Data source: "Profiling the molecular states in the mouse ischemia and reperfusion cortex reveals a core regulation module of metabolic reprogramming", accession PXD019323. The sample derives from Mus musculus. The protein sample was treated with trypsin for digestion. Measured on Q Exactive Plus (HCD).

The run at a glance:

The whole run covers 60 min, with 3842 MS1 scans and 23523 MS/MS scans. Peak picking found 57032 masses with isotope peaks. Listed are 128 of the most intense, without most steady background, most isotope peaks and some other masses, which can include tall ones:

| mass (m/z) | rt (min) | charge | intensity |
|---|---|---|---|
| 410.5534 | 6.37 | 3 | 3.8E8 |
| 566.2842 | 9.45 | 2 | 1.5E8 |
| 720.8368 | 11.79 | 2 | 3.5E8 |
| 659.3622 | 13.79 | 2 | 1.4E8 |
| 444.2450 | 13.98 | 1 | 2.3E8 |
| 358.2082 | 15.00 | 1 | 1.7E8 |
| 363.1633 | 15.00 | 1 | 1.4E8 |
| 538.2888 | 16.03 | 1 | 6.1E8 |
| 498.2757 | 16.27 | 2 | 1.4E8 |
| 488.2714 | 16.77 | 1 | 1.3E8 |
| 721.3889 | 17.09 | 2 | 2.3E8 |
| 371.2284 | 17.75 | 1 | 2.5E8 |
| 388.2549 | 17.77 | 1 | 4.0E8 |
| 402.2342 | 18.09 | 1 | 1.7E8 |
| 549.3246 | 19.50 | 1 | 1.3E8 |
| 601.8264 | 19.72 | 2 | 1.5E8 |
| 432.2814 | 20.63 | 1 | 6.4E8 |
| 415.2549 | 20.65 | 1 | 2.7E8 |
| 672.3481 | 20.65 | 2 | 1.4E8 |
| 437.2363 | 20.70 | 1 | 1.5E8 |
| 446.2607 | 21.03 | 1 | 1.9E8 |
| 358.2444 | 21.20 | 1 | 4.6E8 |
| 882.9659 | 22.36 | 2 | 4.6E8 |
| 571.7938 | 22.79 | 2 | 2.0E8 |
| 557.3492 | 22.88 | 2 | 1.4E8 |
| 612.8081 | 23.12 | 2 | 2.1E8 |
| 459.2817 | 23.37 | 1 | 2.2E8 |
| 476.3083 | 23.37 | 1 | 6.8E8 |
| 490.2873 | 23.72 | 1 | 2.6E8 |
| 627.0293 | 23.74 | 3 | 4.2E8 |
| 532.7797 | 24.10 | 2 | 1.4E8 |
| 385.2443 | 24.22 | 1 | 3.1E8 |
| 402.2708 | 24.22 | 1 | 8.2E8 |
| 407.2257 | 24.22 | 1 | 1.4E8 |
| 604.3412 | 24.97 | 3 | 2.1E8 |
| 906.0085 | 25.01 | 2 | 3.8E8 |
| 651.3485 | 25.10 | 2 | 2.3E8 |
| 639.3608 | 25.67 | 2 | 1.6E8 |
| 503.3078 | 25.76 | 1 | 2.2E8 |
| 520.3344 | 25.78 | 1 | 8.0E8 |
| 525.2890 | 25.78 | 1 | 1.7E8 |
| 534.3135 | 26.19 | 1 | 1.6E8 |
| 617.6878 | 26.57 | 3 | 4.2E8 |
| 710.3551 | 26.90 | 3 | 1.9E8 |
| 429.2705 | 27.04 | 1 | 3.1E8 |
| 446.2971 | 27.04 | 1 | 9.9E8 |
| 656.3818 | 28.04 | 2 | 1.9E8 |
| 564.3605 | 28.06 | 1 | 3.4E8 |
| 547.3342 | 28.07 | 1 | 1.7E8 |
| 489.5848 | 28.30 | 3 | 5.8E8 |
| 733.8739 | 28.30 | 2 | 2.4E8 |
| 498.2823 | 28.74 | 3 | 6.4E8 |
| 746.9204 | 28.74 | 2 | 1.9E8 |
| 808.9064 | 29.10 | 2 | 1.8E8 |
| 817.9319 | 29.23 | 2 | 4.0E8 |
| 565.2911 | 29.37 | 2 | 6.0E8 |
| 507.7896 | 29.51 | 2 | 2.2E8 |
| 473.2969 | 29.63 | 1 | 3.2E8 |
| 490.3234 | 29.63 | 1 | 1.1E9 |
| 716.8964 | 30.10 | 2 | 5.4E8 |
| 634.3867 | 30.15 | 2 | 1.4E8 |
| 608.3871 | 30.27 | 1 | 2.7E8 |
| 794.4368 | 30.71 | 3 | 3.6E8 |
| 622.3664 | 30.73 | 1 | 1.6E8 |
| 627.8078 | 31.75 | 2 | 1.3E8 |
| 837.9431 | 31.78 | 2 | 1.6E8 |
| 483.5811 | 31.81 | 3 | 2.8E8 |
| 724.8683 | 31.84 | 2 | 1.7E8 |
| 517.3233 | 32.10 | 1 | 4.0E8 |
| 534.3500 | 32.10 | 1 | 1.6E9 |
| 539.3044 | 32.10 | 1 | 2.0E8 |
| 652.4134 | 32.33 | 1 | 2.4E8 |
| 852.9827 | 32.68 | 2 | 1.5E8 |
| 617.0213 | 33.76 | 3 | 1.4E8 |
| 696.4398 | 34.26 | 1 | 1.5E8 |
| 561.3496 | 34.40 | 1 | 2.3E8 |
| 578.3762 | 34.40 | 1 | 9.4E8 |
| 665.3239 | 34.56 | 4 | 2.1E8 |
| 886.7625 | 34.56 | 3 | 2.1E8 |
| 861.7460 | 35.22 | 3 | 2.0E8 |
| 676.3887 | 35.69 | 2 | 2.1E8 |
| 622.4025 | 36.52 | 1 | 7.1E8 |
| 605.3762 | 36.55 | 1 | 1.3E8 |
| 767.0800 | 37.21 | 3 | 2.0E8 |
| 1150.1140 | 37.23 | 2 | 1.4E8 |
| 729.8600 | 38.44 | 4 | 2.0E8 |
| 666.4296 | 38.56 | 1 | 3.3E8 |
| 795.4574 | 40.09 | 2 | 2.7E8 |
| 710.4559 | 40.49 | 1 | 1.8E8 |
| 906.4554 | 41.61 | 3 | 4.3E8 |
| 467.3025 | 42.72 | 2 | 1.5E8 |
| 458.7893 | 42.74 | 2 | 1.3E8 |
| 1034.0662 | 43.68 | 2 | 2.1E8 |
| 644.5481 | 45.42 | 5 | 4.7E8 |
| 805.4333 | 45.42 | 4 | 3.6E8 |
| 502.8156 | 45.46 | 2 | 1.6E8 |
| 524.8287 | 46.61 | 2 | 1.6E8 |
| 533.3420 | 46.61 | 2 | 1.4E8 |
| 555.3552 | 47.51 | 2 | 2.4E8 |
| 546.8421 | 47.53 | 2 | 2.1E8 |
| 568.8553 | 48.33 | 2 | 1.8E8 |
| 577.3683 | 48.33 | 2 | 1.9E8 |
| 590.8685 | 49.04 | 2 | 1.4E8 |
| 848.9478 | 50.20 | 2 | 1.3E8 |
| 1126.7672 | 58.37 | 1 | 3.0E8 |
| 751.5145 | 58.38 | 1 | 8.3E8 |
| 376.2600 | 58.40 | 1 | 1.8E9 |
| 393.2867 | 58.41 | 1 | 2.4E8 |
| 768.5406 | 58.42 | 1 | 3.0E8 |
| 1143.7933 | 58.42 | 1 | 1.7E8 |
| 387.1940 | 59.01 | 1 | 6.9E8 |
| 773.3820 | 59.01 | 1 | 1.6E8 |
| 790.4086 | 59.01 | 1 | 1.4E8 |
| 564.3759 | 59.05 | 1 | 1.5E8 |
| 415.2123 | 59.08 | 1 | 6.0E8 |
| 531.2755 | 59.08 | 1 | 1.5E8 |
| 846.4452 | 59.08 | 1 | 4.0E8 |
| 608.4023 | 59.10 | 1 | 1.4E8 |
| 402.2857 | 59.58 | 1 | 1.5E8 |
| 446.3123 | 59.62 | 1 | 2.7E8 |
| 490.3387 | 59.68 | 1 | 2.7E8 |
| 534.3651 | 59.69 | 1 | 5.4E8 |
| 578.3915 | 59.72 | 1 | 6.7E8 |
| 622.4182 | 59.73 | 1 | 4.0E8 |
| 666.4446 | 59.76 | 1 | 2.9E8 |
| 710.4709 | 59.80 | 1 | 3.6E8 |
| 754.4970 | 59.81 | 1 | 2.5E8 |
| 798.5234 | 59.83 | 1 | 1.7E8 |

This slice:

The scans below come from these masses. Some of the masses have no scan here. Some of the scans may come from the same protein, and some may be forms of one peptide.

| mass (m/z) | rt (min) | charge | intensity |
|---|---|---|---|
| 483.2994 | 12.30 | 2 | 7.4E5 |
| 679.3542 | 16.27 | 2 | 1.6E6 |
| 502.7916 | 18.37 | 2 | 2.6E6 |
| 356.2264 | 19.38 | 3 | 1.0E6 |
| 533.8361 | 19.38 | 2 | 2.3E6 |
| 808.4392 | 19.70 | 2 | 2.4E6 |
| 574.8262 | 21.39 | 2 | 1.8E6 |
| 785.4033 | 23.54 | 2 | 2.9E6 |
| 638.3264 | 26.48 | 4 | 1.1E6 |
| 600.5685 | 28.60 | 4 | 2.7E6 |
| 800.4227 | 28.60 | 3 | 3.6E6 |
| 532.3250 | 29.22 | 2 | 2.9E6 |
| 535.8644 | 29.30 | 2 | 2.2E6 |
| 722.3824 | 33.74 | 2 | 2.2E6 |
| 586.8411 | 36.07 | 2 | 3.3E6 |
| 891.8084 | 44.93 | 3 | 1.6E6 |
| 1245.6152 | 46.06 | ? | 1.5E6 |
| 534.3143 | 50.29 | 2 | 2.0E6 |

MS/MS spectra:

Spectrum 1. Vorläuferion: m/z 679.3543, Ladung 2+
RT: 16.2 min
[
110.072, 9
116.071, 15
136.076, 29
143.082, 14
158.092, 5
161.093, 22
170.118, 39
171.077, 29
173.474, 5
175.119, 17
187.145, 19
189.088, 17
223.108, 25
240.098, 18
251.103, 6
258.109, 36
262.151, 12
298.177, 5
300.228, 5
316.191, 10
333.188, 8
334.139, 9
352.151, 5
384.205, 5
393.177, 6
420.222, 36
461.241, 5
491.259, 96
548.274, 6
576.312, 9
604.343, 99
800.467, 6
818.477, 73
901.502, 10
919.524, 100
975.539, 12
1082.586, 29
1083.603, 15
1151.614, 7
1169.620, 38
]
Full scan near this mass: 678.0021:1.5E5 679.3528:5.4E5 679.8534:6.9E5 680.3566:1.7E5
Proposed peptide: STSYTK[hydroxyisobutyryl]IASASR (0.90)
Source protein: Serine/threonine-protein kinase DCLK1 (Dclk1, Q9JLM8)
Ion assignments:
- immonium Y, 136.076
- y1-NH3, 158.092
- a2, 161.093
- b2-H2O, 171.077
- y1, 175.119
- b2, 189.088
- SY-CO internal, 223.108
- SY internal, 251.103
- b3-H2O, 258.109
- y2, 262.151
- y3, 333.188
- TSY-H2O internal, 334.139
- TSY internal, 352.151
- y4, 420.222
- y5, 491.259
- y10-H2O(2+), 576.312
- y6, 604.343
- y7-H2O, 800.467
- y7, 818.477
- y8, 919.524
- y9, 1082.586
- y10-H2O, 1151.614
- y10, 1169.620

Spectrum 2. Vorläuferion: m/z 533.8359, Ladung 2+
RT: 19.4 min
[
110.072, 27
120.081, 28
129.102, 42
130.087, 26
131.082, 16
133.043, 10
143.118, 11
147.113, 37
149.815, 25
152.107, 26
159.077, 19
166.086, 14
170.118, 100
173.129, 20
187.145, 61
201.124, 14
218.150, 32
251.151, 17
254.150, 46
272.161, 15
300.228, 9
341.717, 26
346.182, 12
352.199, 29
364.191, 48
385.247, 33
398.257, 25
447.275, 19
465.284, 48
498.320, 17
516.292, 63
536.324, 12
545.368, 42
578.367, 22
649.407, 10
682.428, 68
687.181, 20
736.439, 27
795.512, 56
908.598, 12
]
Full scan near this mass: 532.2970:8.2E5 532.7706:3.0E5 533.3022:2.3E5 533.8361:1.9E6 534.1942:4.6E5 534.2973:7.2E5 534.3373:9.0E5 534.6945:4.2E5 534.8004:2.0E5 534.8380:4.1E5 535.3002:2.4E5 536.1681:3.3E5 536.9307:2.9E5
Proposed peptide: ASILHK[hydroxyisobutyryl]IAK (0.90)
Source protein: Sodium/potassium/calcium exchanger 2 (Slc24a2, Q8BUN9)
Ion assignments:
- immonium H, 110.072
- y1-H2O, 129.102
- y1-NH3, 130.087
- a2, 131.082
- y1, 147.113
- b2, 159.077
- y2-NH3, 201.124
- y2, 218.150
- LH internal, 251.151
- b3-H2O, 254.150
- b3, 272.161
- y5(2+), 341.717
- HK[hydroxyisobutyryl] internal, 352.199
- b4, 385.247
- y6(2+), 398.257
- LHK[hydroxyisobutyryl] internal, 465.284
- y8(2+), 498.320
- HK[hydroxyisobutyryl]IA internal, 536.324
- y4, 545.368
- ILHK[hydroxyisobutyryl] internal, 578.367
- y5, 682.428
- b6, 736.439
- y6, 795.512
- y7, 908.598

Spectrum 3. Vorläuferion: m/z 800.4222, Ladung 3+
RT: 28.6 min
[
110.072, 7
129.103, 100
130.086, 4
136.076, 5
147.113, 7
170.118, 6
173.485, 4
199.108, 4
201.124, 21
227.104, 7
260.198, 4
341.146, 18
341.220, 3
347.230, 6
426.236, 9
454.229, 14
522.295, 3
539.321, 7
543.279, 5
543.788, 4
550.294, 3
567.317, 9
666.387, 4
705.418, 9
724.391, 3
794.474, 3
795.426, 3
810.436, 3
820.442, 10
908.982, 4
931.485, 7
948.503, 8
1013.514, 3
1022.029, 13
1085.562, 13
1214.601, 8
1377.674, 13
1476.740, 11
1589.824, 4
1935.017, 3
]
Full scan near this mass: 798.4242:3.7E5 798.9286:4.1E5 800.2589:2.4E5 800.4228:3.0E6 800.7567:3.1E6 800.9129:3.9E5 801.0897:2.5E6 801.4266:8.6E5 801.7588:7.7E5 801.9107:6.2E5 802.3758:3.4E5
Proposed peptide: DIKPENLLVYEHQDGSK[hydroxyisobutyryl]SLK (0.85)
Source protein: Serine/threonine-protein kinase DCLK1 (Dclk1, Q9JLM8)
Ion assignments:
- immonium H, 110.072
- y1-H2O, 129.103
- y1-NH3, 130.086
- immonium Y, 136.076
- y1, 147.113
- PE-CO internal, 199.108
- a2, 201.124
- PE internal, 227.104
- y2, 260.198
- PEN internal, 341.146
- NLL internal, 341.220
- y3, 347.230
- PENL internal, 454.229
- y9(2+), 543.279
- PENLL internal, 567.317
- PENLLV internal, 666.387
- y6, 705.418
- b7, 810.436
- y7, 820.442
- y15(2+), 908.982
- y8-NH3, 931.485
- y8, 948.503
- y17-NH3(2+), 1013.514
- y17(2+), 1022.029
- y9, 1085.562
- y10, 1214.601
- y11, 1377.674
- y12, 1476.740
- y13, 1589.824

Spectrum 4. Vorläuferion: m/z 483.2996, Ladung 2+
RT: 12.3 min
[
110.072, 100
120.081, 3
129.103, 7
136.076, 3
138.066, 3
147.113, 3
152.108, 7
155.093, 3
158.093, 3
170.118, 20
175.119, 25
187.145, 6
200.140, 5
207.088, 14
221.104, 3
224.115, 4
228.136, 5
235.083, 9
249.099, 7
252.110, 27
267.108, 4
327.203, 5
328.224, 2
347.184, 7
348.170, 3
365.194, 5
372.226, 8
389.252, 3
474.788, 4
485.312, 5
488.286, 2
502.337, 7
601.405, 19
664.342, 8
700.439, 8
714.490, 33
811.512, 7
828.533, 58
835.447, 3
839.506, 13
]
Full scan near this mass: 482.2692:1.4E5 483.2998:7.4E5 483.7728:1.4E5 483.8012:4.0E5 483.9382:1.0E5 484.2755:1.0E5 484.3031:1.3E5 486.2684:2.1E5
Proposed peptide: HNIVLK[hydroxyisobutyryl]R (0.90)
Source protein: BDNF/NT-3 growth factors receptor (Ntrk2, P15209)
Ion assignments:
- immonium H, 110.072
- y1-NH3, 158.093
- y1, 175.119
- NI-CO internal, 200.140
- a2, 224.115
- NI internal, 228.136
- b2-NH3, 235.083
- b2, 252.110
- NIV internal, 327.203
- LK[hydroxyisobutyryl] internal, 328.224
- b3-H2O, 347.184
- b3-NH3, 348.170
- b3, 365.194
- y2-NH3, 372.226
- y2, 389.252
- precursor-NH3(2+), 474.788
- y3-NH3, 485.312
- y3, 502.337
- y4, 601.405
- y5, 714.490
- y6-NH3, 811.512
- y6, 828.533

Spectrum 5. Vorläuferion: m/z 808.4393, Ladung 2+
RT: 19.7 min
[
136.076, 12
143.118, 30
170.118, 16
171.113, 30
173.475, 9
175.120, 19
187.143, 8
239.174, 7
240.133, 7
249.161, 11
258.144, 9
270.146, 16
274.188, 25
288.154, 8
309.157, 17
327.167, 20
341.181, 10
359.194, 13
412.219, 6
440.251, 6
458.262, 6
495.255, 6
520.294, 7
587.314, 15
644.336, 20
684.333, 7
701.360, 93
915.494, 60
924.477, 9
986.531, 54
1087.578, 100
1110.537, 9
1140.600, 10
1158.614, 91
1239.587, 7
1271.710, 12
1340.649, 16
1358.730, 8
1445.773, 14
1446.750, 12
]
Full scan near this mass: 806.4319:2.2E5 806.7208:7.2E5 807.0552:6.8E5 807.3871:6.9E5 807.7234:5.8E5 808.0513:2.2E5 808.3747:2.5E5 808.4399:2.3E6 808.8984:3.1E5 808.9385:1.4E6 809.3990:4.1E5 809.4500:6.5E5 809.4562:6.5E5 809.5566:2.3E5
Proposed peptide: AVSSLATAK[hydroxyisobutyryl]GGPSEVR (0.90)
Source protein: Serine/threonine-protein kinase DCLK1 (Dclk1, Q9JLM8)
Ion assignments:
- a2, 143.118
- b2, 171.113
- y1, 175.120
- b3-H2O, 240.133
- b3, 258.144
- SSL-H2O internal, 270.146
- y2, 274.188
- SSL internal, 288.154
- b4-H2O, 327.167
- SSLA internal, 359.194
- b5-H2O, 440.251
- b5, 458.262
- y5, 587.314
- y6, 644.336
- y7-NH3, 684.333
- y7, 701.360
- y8, 915.494
- y9, 986.531
- y10, 1087.578
- y11-H2O, 1140.600
- y11, 1158.614
- y12, 1271.710
- y13, 1358.730
- y14, 1445.773

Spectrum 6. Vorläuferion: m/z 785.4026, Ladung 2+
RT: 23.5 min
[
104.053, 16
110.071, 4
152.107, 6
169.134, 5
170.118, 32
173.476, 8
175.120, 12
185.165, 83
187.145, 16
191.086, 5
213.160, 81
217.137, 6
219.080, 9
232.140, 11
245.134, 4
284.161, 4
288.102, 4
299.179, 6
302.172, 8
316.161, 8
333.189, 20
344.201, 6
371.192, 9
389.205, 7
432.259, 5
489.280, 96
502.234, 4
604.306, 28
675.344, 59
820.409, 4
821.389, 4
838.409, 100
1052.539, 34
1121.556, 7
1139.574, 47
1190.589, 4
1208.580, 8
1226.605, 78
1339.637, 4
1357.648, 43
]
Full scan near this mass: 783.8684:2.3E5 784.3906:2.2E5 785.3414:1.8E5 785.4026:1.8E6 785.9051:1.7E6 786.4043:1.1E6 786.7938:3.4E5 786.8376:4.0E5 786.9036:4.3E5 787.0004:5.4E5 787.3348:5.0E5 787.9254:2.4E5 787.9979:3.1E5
Proposed peptide: VLMSSK[hydroxyisobutyryl]YADGVTGR (0.90)
Source protein: Glutamate receptor ionotropic, NMDA 1 (Grin1, P35438)
Ion assignments:
- immonium M, 104.053
- y1, 175.120
- a2, 185.165
- MS-CO internal, 191.086
- b2, 213.160
- LM-CO internal, 217.137
- MS internal, 219.080
- y2, 232.140
- LM internal, 245.134
- SK[hydroxyisobutyryl]-H2O internal, 284.161
- SK[hydroxyisobutyryl] internal, 302.172
- y3-NH3, 316.161
- y3, 333.189
- b3, 344.201
- SSK[hydroxyisobutyryl]-H2O internal, 371.192
- SSK[hydroxyisobutyryl] internal, 389.205
- y4, 432.259
- y5, 489.280
- y6, 604.306
- y7, 675.344
- y8-NH3, 821.389
- y8, 838.409
- y9, 1052.539
- y10-H2O, 1121.556
- y10, 1139.574
- y11, 1226.605
- y12-H2O, 1339.637
- y12, 1357.648

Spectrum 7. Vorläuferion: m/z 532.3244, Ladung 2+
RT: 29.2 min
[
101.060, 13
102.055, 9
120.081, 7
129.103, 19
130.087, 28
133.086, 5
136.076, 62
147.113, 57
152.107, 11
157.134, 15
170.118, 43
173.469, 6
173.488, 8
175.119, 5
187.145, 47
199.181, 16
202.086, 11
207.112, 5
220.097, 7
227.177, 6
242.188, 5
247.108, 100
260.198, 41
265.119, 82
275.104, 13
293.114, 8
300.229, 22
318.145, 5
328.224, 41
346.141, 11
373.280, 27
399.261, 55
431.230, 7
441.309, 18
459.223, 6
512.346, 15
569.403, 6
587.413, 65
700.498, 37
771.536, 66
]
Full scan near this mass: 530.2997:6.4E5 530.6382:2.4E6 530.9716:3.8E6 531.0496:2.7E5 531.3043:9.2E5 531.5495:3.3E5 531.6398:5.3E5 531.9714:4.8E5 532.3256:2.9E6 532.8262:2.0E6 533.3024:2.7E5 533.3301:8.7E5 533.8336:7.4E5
Proposed peptide: EYALK[hydroxyisobutyryl]IIK (0.90)
Source protein: Serine/threonine-protein kinase DCLK1 (Dclk1, Q9JLM8)
Ion assignments:
- a1, 102.055
- y1-H2O, 129.103
- y1-NH3, 130.087
- immonium Y, 136.076
- y1, 147.113
- II-CO internal, 199.181
- II internal, 227.177
- y2-H2O, 242.188
- y2, 260.198
- a2, 265.119
- b2-H2O, 275.104
- b2, 293.114
- LK[hydroxyisobutyryl]-CO internal, 300.229
- LK[hydroxyisobutyryl] internal, 328.224
- b3-H2O, 346.141
- y3, 373.280
- ALK[hydroxyisobutyryl] internal, 399.261
- LK[hydroxyisobutyryl]I internal, 441.309
- b4-H2O, 459.223
- ALK[hydroxyisobutyryl]I internal, 512.346
- y4-H2O, 569.403
- y4, 587.413
- y5, 700.498
- y6, 771.536

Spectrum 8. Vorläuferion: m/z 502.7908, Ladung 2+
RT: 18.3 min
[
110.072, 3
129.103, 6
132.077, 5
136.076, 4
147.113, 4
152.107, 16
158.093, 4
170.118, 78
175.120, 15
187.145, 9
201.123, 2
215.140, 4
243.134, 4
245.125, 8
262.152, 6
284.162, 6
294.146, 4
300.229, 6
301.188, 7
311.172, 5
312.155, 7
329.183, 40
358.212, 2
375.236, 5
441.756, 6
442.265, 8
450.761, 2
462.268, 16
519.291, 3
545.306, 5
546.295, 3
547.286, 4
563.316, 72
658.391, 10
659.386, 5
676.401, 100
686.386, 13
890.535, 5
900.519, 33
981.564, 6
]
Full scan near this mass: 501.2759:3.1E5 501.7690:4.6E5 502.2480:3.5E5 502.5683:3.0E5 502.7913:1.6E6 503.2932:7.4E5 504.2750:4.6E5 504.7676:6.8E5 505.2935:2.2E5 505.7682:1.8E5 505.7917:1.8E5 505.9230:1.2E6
Proposed peptide: NK[hydroxyisobutyryl]LTSLSR (0.90)
Source protein: BDNF/NT-3 growth factors receptor (Ntrk2, P15209)
Ion assignments:
- y1-NH3, 158.093
- y1, 175.120
- LT-CO internal, 187.145
- SL internal, 201.123
- LT internal, 215.140
- y2-NH3, 245.125
- y2, 262.152
- a2, 301.188
- b2-H2O, 311.172
- b2-NH3, 312.155
- b2, 329.183
- y3-NH3, 358.212
- y3, 375.236
- b3, 442.265
- y4, 462.268
- y5-H2O, 545.306
- y5-NH3, 546.295
- y5, 563.316
- y6-H2O, 658.391
- y6, 676.401
- y7, 890.535

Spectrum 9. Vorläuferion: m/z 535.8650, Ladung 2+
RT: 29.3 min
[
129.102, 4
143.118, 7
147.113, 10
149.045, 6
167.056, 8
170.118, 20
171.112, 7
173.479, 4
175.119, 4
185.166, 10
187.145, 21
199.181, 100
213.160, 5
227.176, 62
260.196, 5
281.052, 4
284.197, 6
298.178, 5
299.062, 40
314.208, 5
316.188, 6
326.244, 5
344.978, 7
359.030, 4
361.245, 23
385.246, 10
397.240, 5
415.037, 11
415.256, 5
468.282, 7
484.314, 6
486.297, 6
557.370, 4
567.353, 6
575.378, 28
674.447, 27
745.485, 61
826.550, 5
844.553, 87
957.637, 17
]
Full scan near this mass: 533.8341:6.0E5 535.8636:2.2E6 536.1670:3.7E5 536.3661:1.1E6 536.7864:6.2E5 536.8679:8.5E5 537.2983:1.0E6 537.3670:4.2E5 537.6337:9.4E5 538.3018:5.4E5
Proposed peptide: ILVAVK[hydroxyisobutyryl]TLK (0.90)
Source protein: BDNF/NT-3 growth factors receptor (Ntrk2, P15209)
Ion assignments:
- y1-H2O, 129.102
- VA-CO internal, 143.118
- y1, 147.113
- VA internal, 171.112
- LV-CO internal, 185.166
- a2, 199.181
- LV internal, 213.160
- b2, 227.176
- y2, 260.196
- LVA internal, 284.197
- K[hydroxyisobutyryl]T-H2O internal, 298.178
- VK[hydroxyisobutyryl] internal, 314.208
- K[hydroxyisobutyryl]T internal, 316.188
- b3, 326.244
- y3, 361.245
- AVK[hydroxyisobutyryl] internal, 385.246
- VK[hydroxyisobutyryl]T internal, 415.256
- VAVK[hydroxyisobutyryl] internal, 484.314
- AVK[hydroxyisobutyryl]T internal, 486.297
- y4-H2O, 557.370
- y4, 575.378
- y5, 674.447
- y6, 745.485
- y7-H2O, 826.550
- y7, 844.553
- y8, 957.637

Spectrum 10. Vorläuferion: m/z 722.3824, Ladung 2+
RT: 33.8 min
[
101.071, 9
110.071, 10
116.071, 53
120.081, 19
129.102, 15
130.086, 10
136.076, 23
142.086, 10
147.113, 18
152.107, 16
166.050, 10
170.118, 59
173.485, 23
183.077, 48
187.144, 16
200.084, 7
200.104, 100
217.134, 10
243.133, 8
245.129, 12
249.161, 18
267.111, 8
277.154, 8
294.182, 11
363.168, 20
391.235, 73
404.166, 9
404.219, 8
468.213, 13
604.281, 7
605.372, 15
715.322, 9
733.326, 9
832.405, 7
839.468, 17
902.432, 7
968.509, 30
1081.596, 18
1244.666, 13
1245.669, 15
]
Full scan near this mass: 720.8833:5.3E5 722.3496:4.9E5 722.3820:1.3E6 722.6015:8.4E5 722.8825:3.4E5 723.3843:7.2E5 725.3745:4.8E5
Proposed peptide: AQYIEFSK[hydroxyisobutyryl]PFK (0.90)
Source protein: Glutamate receptor ionotropic, NMDA 1 (Grin1, P35438)
Ion assignments:
- immonium Q, 101.071
- immonium F, 120.081
- y1-H2O, 129.102
- y1-NH3, 130.086
- immonium Y, 136.076
- y1, 147.113
- b2-NH3, 183.077
- b2, 200.104
- PF-CO internal, 217.134
- IE internal, 243.133
- PF internal, 245.129
- y2-NH3, 277.154
- y2, 294.182
- b3, 363.168
- y3, 391.235
- y4, 605.372
- y6, 839.468
- y7, 968.509
- y8, 1081.596
- y9, 1244.666
- y9 iso1, 1245.669

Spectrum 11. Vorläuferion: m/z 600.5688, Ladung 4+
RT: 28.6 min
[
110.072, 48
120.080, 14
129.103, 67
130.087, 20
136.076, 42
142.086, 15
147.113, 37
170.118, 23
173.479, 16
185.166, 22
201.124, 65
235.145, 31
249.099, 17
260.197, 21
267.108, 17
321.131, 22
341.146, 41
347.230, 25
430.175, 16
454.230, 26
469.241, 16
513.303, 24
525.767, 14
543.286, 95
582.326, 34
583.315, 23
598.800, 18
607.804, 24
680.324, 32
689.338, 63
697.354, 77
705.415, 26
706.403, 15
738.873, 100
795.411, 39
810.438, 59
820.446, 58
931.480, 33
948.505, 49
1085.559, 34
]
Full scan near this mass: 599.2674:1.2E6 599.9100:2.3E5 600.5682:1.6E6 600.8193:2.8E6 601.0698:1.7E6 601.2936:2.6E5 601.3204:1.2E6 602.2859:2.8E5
The same neutral mass as scan 3, in a different charge state and at about the same time. Recurring here: scan 3's y1, y2, y3, y6, y7, y8, y9 and y9(2+).
Proposed peptide: DIKPENLLVYEHQDGSK[hydroxyisobutyryl]SLK (0.90)
Source protein: Serine/threonine-protein kinase DCLK1 (Dclk1, Q9JLM8)
Ion assignments:
- immonium H, 110.072
- y1-H2O, 129.103
- y1-NH3, 130.087
- immonium Y, 136.076
- y1, 147.113
- a2, 201.124
- EH-H2O internal, 249.099
- y2, 260.197
- EH internal, 267.108
- PEN internal, 341.146
- y3, 347.230
- YEH internal, 430.175
- PENL internal, 454.230
- KPEN internal, 469.241
- y9(2+), 543.286
- b5, 583.315
- y10-H2O(2+), 598.800
- y10(2+), 607.804
- b6-NH3, 680.324
- y11(2+), 689.338
- b6, 697.354
- y6, 705.415
- y12(2+), 738.873
- y13(2+), 795.411
- b7, 810.438
- y7, 820.446
- y8-NH3, 931.480
- y8, 948.505
- y9, 1085.559

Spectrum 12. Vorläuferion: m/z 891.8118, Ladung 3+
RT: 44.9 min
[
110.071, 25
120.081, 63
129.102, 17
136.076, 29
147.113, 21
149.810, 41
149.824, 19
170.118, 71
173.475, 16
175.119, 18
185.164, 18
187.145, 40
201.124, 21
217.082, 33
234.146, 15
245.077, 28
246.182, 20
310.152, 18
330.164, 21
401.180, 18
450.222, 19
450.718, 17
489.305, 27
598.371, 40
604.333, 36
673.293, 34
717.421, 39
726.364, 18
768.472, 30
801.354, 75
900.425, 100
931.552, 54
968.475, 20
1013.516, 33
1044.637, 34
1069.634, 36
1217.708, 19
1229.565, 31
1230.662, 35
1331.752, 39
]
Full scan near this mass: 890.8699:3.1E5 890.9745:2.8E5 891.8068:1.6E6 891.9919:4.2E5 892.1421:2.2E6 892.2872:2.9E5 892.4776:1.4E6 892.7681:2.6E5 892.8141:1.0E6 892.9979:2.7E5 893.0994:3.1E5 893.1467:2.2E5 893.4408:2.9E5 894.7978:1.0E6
Proposed peptide: TAHSFEQVLTDITDAIK[hydroxyisobutyryl]LDSGVVK (0.90)
Source protein: Serine/threonine-protein kinase DCLK1 (Dclk1, Q9JLM8)
Ion assignments:
- immonium H, 110.071
- immonium F, 120.081
- y1-H2O, 129.102
- y1, 147.113
- TD internal, 217.082
- y2, 246.182
- b3, 310.152
- b7(2+), 401.180
- b8(2+), 450.718
- y5, 489.305
- y6, 604.333
- b6, 673.293
- y7, 717.421
- b7, 801.354
- b8, 900.425
- y8, 931.552
- b9, 1013.516
- y9, 1044.637
- b11, 1229.565
- y12, 1331.752

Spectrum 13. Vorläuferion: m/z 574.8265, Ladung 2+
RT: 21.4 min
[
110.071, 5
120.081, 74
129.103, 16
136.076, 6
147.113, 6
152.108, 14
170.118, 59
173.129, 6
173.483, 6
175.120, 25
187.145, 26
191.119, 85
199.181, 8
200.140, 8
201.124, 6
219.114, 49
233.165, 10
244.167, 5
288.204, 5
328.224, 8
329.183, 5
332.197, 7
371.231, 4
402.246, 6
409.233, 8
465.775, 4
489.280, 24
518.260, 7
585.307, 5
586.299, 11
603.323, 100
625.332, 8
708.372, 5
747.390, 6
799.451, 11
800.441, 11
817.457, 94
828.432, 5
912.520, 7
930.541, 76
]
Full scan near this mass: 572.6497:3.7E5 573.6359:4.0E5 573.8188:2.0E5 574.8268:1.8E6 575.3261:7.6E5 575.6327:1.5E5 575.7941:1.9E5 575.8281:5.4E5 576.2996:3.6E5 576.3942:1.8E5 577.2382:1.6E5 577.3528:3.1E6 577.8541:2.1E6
Proposed peptide: AFLK[hydroxyisobutyryl]NSNLR (0.90)
Source protein: BDNF/NT-3 growth factors receptor (Ntrk2, P15209)
Ion assignments:
- immonium F, 120.081
- y1, 175.120
- a2, 191.119
- b2, 219.114
- y2, 288.204
- LK[hydroxyisobutyryl] internal, 328.224
- K[hydroxyisobutyryl]N internal, 329.183
- b3, 332.197
- y3, 402.246
- y6(2+), 409.233
- y7(2+), 465.775
- y4, 489.280
- y5-H2O, 585.307
- y5-NH3, 586.299
- y5, 603.323
- y6-H2O, 799.451
- y6, 817.457
- y7, 930.541

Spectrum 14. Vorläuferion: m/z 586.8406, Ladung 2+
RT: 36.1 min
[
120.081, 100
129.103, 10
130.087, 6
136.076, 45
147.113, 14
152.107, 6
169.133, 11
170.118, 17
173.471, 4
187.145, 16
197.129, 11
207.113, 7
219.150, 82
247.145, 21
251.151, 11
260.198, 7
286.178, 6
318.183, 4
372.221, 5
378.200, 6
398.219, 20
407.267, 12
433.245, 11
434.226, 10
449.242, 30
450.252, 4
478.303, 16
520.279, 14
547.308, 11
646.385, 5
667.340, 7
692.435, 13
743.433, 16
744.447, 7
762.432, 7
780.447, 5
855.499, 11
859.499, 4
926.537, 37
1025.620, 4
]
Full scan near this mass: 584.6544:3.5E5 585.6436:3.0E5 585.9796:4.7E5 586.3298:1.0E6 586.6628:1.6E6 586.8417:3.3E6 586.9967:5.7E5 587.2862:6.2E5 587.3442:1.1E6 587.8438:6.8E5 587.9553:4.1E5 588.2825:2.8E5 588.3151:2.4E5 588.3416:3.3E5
Proposed peptide: FVAYK[hydroxyisobutyryl]AFLK (0.90)
Source protein: BDNF/NT-3 growth factors receptor (Ntrk2, P15209)
Ion assignments:
- immonium F, 120.081
- y1-H2O, 129.103
- y1-NH3, 130.087
- immonium Y, 136.076
- y1, 147.113
- a2, 219.150
- b2, 247.145
- y2, 260.198
- K[hydroxyisobutyryl]A internal, 286.178
- b3, 318.183
- y3, 407.267
- K[hydroxyisobutyryl]AF internal, 433.245
- AYK[hydroxyisobutyryl] internal, 449.242
- y4, 478.303
- AYK[hydroxyisobutyryl]A internal, 520.279
- y5, 692.435
- y6, 855.499
- y7, 926.537

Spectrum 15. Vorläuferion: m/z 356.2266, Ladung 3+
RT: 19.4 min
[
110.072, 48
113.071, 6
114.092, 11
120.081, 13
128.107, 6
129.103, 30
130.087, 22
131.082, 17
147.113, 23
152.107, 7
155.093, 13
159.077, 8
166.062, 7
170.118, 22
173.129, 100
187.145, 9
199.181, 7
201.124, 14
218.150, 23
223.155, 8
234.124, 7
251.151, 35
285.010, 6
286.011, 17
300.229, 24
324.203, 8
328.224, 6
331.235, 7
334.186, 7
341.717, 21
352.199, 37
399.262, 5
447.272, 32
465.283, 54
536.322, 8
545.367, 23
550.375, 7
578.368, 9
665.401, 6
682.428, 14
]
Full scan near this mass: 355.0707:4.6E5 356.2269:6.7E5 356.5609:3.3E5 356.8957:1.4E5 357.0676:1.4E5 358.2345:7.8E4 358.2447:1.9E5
Same neutral mass as scan 2, in a different charge state and at about the same time. Shared peaks include that scan's b2, y1, y2, y4, y5 and y5(2+).
Proposed peptide: ASILHK[hydroxyisobutyryl]IAK (0.90)
Source protein: Sodium/potassium/calcium exchanger 2 (Slc24a2, Q8BUN9)
Ion assignments:
- immonium H, 110.072
- y1-H2O, 129.103
- y1-NH3, 130.087
- a2, 131.082
- y1, 147.113
- b2, 159.077
- y2-NH3, 201.124
- y2, 218.150
- y3, 331.235
- y5(2+), 341.717
- K[hydroxyisobutyryl]IA internal, 399.262
- LHK[hydroxyisobutyryl] internal, 465.283
- HK[hydroxyisobutyryl]IA internal, 536.322
- y4, 545.367
- ILHK[hydroxyisobutyryl] internal, 578.368
- y5-NH3, 665.401
- y5, 682.428

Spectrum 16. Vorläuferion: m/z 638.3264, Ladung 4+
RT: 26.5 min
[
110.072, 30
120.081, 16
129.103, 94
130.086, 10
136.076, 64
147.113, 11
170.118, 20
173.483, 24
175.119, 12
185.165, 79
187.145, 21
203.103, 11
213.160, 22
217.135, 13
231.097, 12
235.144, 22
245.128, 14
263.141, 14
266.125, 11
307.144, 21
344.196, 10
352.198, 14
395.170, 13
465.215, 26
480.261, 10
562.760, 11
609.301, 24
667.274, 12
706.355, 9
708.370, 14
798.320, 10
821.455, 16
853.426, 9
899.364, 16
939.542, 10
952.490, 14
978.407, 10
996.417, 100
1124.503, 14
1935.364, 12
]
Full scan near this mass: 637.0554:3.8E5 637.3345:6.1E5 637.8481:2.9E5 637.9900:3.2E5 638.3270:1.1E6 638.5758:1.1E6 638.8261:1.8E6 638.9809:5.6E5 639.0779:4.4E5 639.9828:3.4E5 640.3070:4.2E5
Proposed peptide: IVTIHQEPFVYVKPTMSDGTC[Carbamidomethyl]K (0.90)
Source protein: Glutamate receptor ionotropic, NMDA 1 (Grin1, P35438)
Ion assignments:
- immonium H, 110.072
- immonium F, 120.081
- y1-H2O, 129.103
- y1-NH3, 130.086
- immonium Y, 136.076
- y1, 147.113
- a2, 185.165
- b2, 213.160
- PF-CO internal, 217.135
- VY-CO internal, 235.144
- PF internal, 245.128
- VY internal, 263.141
- HQ internal, 266.125
- y2, 307.144
- PFV internal, 344.196
- TIH internal, 352.198
- HQE internal, 395.170
- y4, 465.215
- TIHQ internal, 480.261
- y10(2+), 562.760
- y6, 667.274
- y7, 798.320
- b7, 821.455
- y8, 899.364
- y9-H2O, 978.407
- y9, 996.417
- y10, 1124.503

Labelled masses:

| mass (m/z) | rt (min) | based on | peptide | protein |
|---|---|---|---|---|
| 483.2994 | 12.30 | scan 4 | HNIVLK[hydroxyisobutyryl]R | Ntrk2 |
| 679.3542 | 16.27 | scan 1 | STSYTK[hydroxyisobutyryl]IASASR | Dclk1 |
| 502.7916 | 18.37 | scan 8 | NK[hydroxyisobutyryl]LTSLSR | Ntrk2 |
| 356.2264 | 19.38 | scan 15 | ASILHK[hydroxyisobutyryl]IAK | Slc24a2 |
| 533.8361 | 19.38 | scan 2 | ASILHK[hydroxyisobutyryl]IAK | Slc24a2 |
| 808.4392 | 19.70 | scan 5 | AVSSLATAK[hydroxyisobutyryl]GGPSEVR | Dclk1 |
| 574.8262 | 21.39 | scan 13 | AFLK[hydroxyisobutyryl]NSNLR | Ntrk2 |
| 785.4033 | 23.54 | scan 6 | VLMSSK[hydroxyisobutyryl]YADGVTGR | Grin1 |
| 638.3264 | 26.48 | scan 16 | IVTIHQEPFVYVKPTMSDGTC[Carbamidomethyl]K | Grin1 |
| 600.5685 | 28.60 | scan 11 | DIKPENLLVYEHQDGSK[hydroxyisobutyryl]SLK | Dclk1 |
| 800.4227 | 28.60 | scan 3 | DIKPENLLVYEHQDGSK[hydroxyisobutyryl]SLK | Dclk1 |
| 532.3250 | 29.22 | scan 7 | EYALK[hydroxyisobutyryl]IIK | Dclk1 |
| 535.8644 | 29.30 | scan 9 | ILVAVK[hydroxyisobutyryl]TLK | Ntrk2 |
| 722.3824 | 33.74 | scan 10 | AQYIEFSK[hydroxyisobutyryl]PFK | Grin1 |
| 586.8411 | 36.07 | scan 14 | FVAYK[hydroxyisobutyryl]AFLK | Ntrk2 |
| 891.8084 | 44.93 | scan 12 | TAHSFEQVLTDITDAIK[hydroxyisobutyryl]LDSGVVK | Dclk1 |
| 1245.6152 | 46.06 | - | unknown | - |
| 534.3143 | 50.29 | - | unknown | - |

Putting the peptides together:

- Scans 1, 3, 5, 7, 11 and 12: 5 peptides of Serine/threonine-protein kinase DCLK1 (Dclk1, Q9JLM8). These scans cover residues 162-177, 209-232, 281-292, 431-438 and 527-546 of its 756 residues.
- Scans 4, 8, 9, 13 and 14: 5 peptides of BDNF/NT-3 growth factors receptor (Ntrk2, P15209). These scans cover residues 105-118, 125-132, 535-541 and 566-574 of its 821 residues.
- Scans 6, 10 and 16: 3 peptides of Glutamate receptor ionotropic, NMDA 1 (Grin1, P35438). These scans cover residues 324-337, 400-421 and 524-534 of its 938 residues.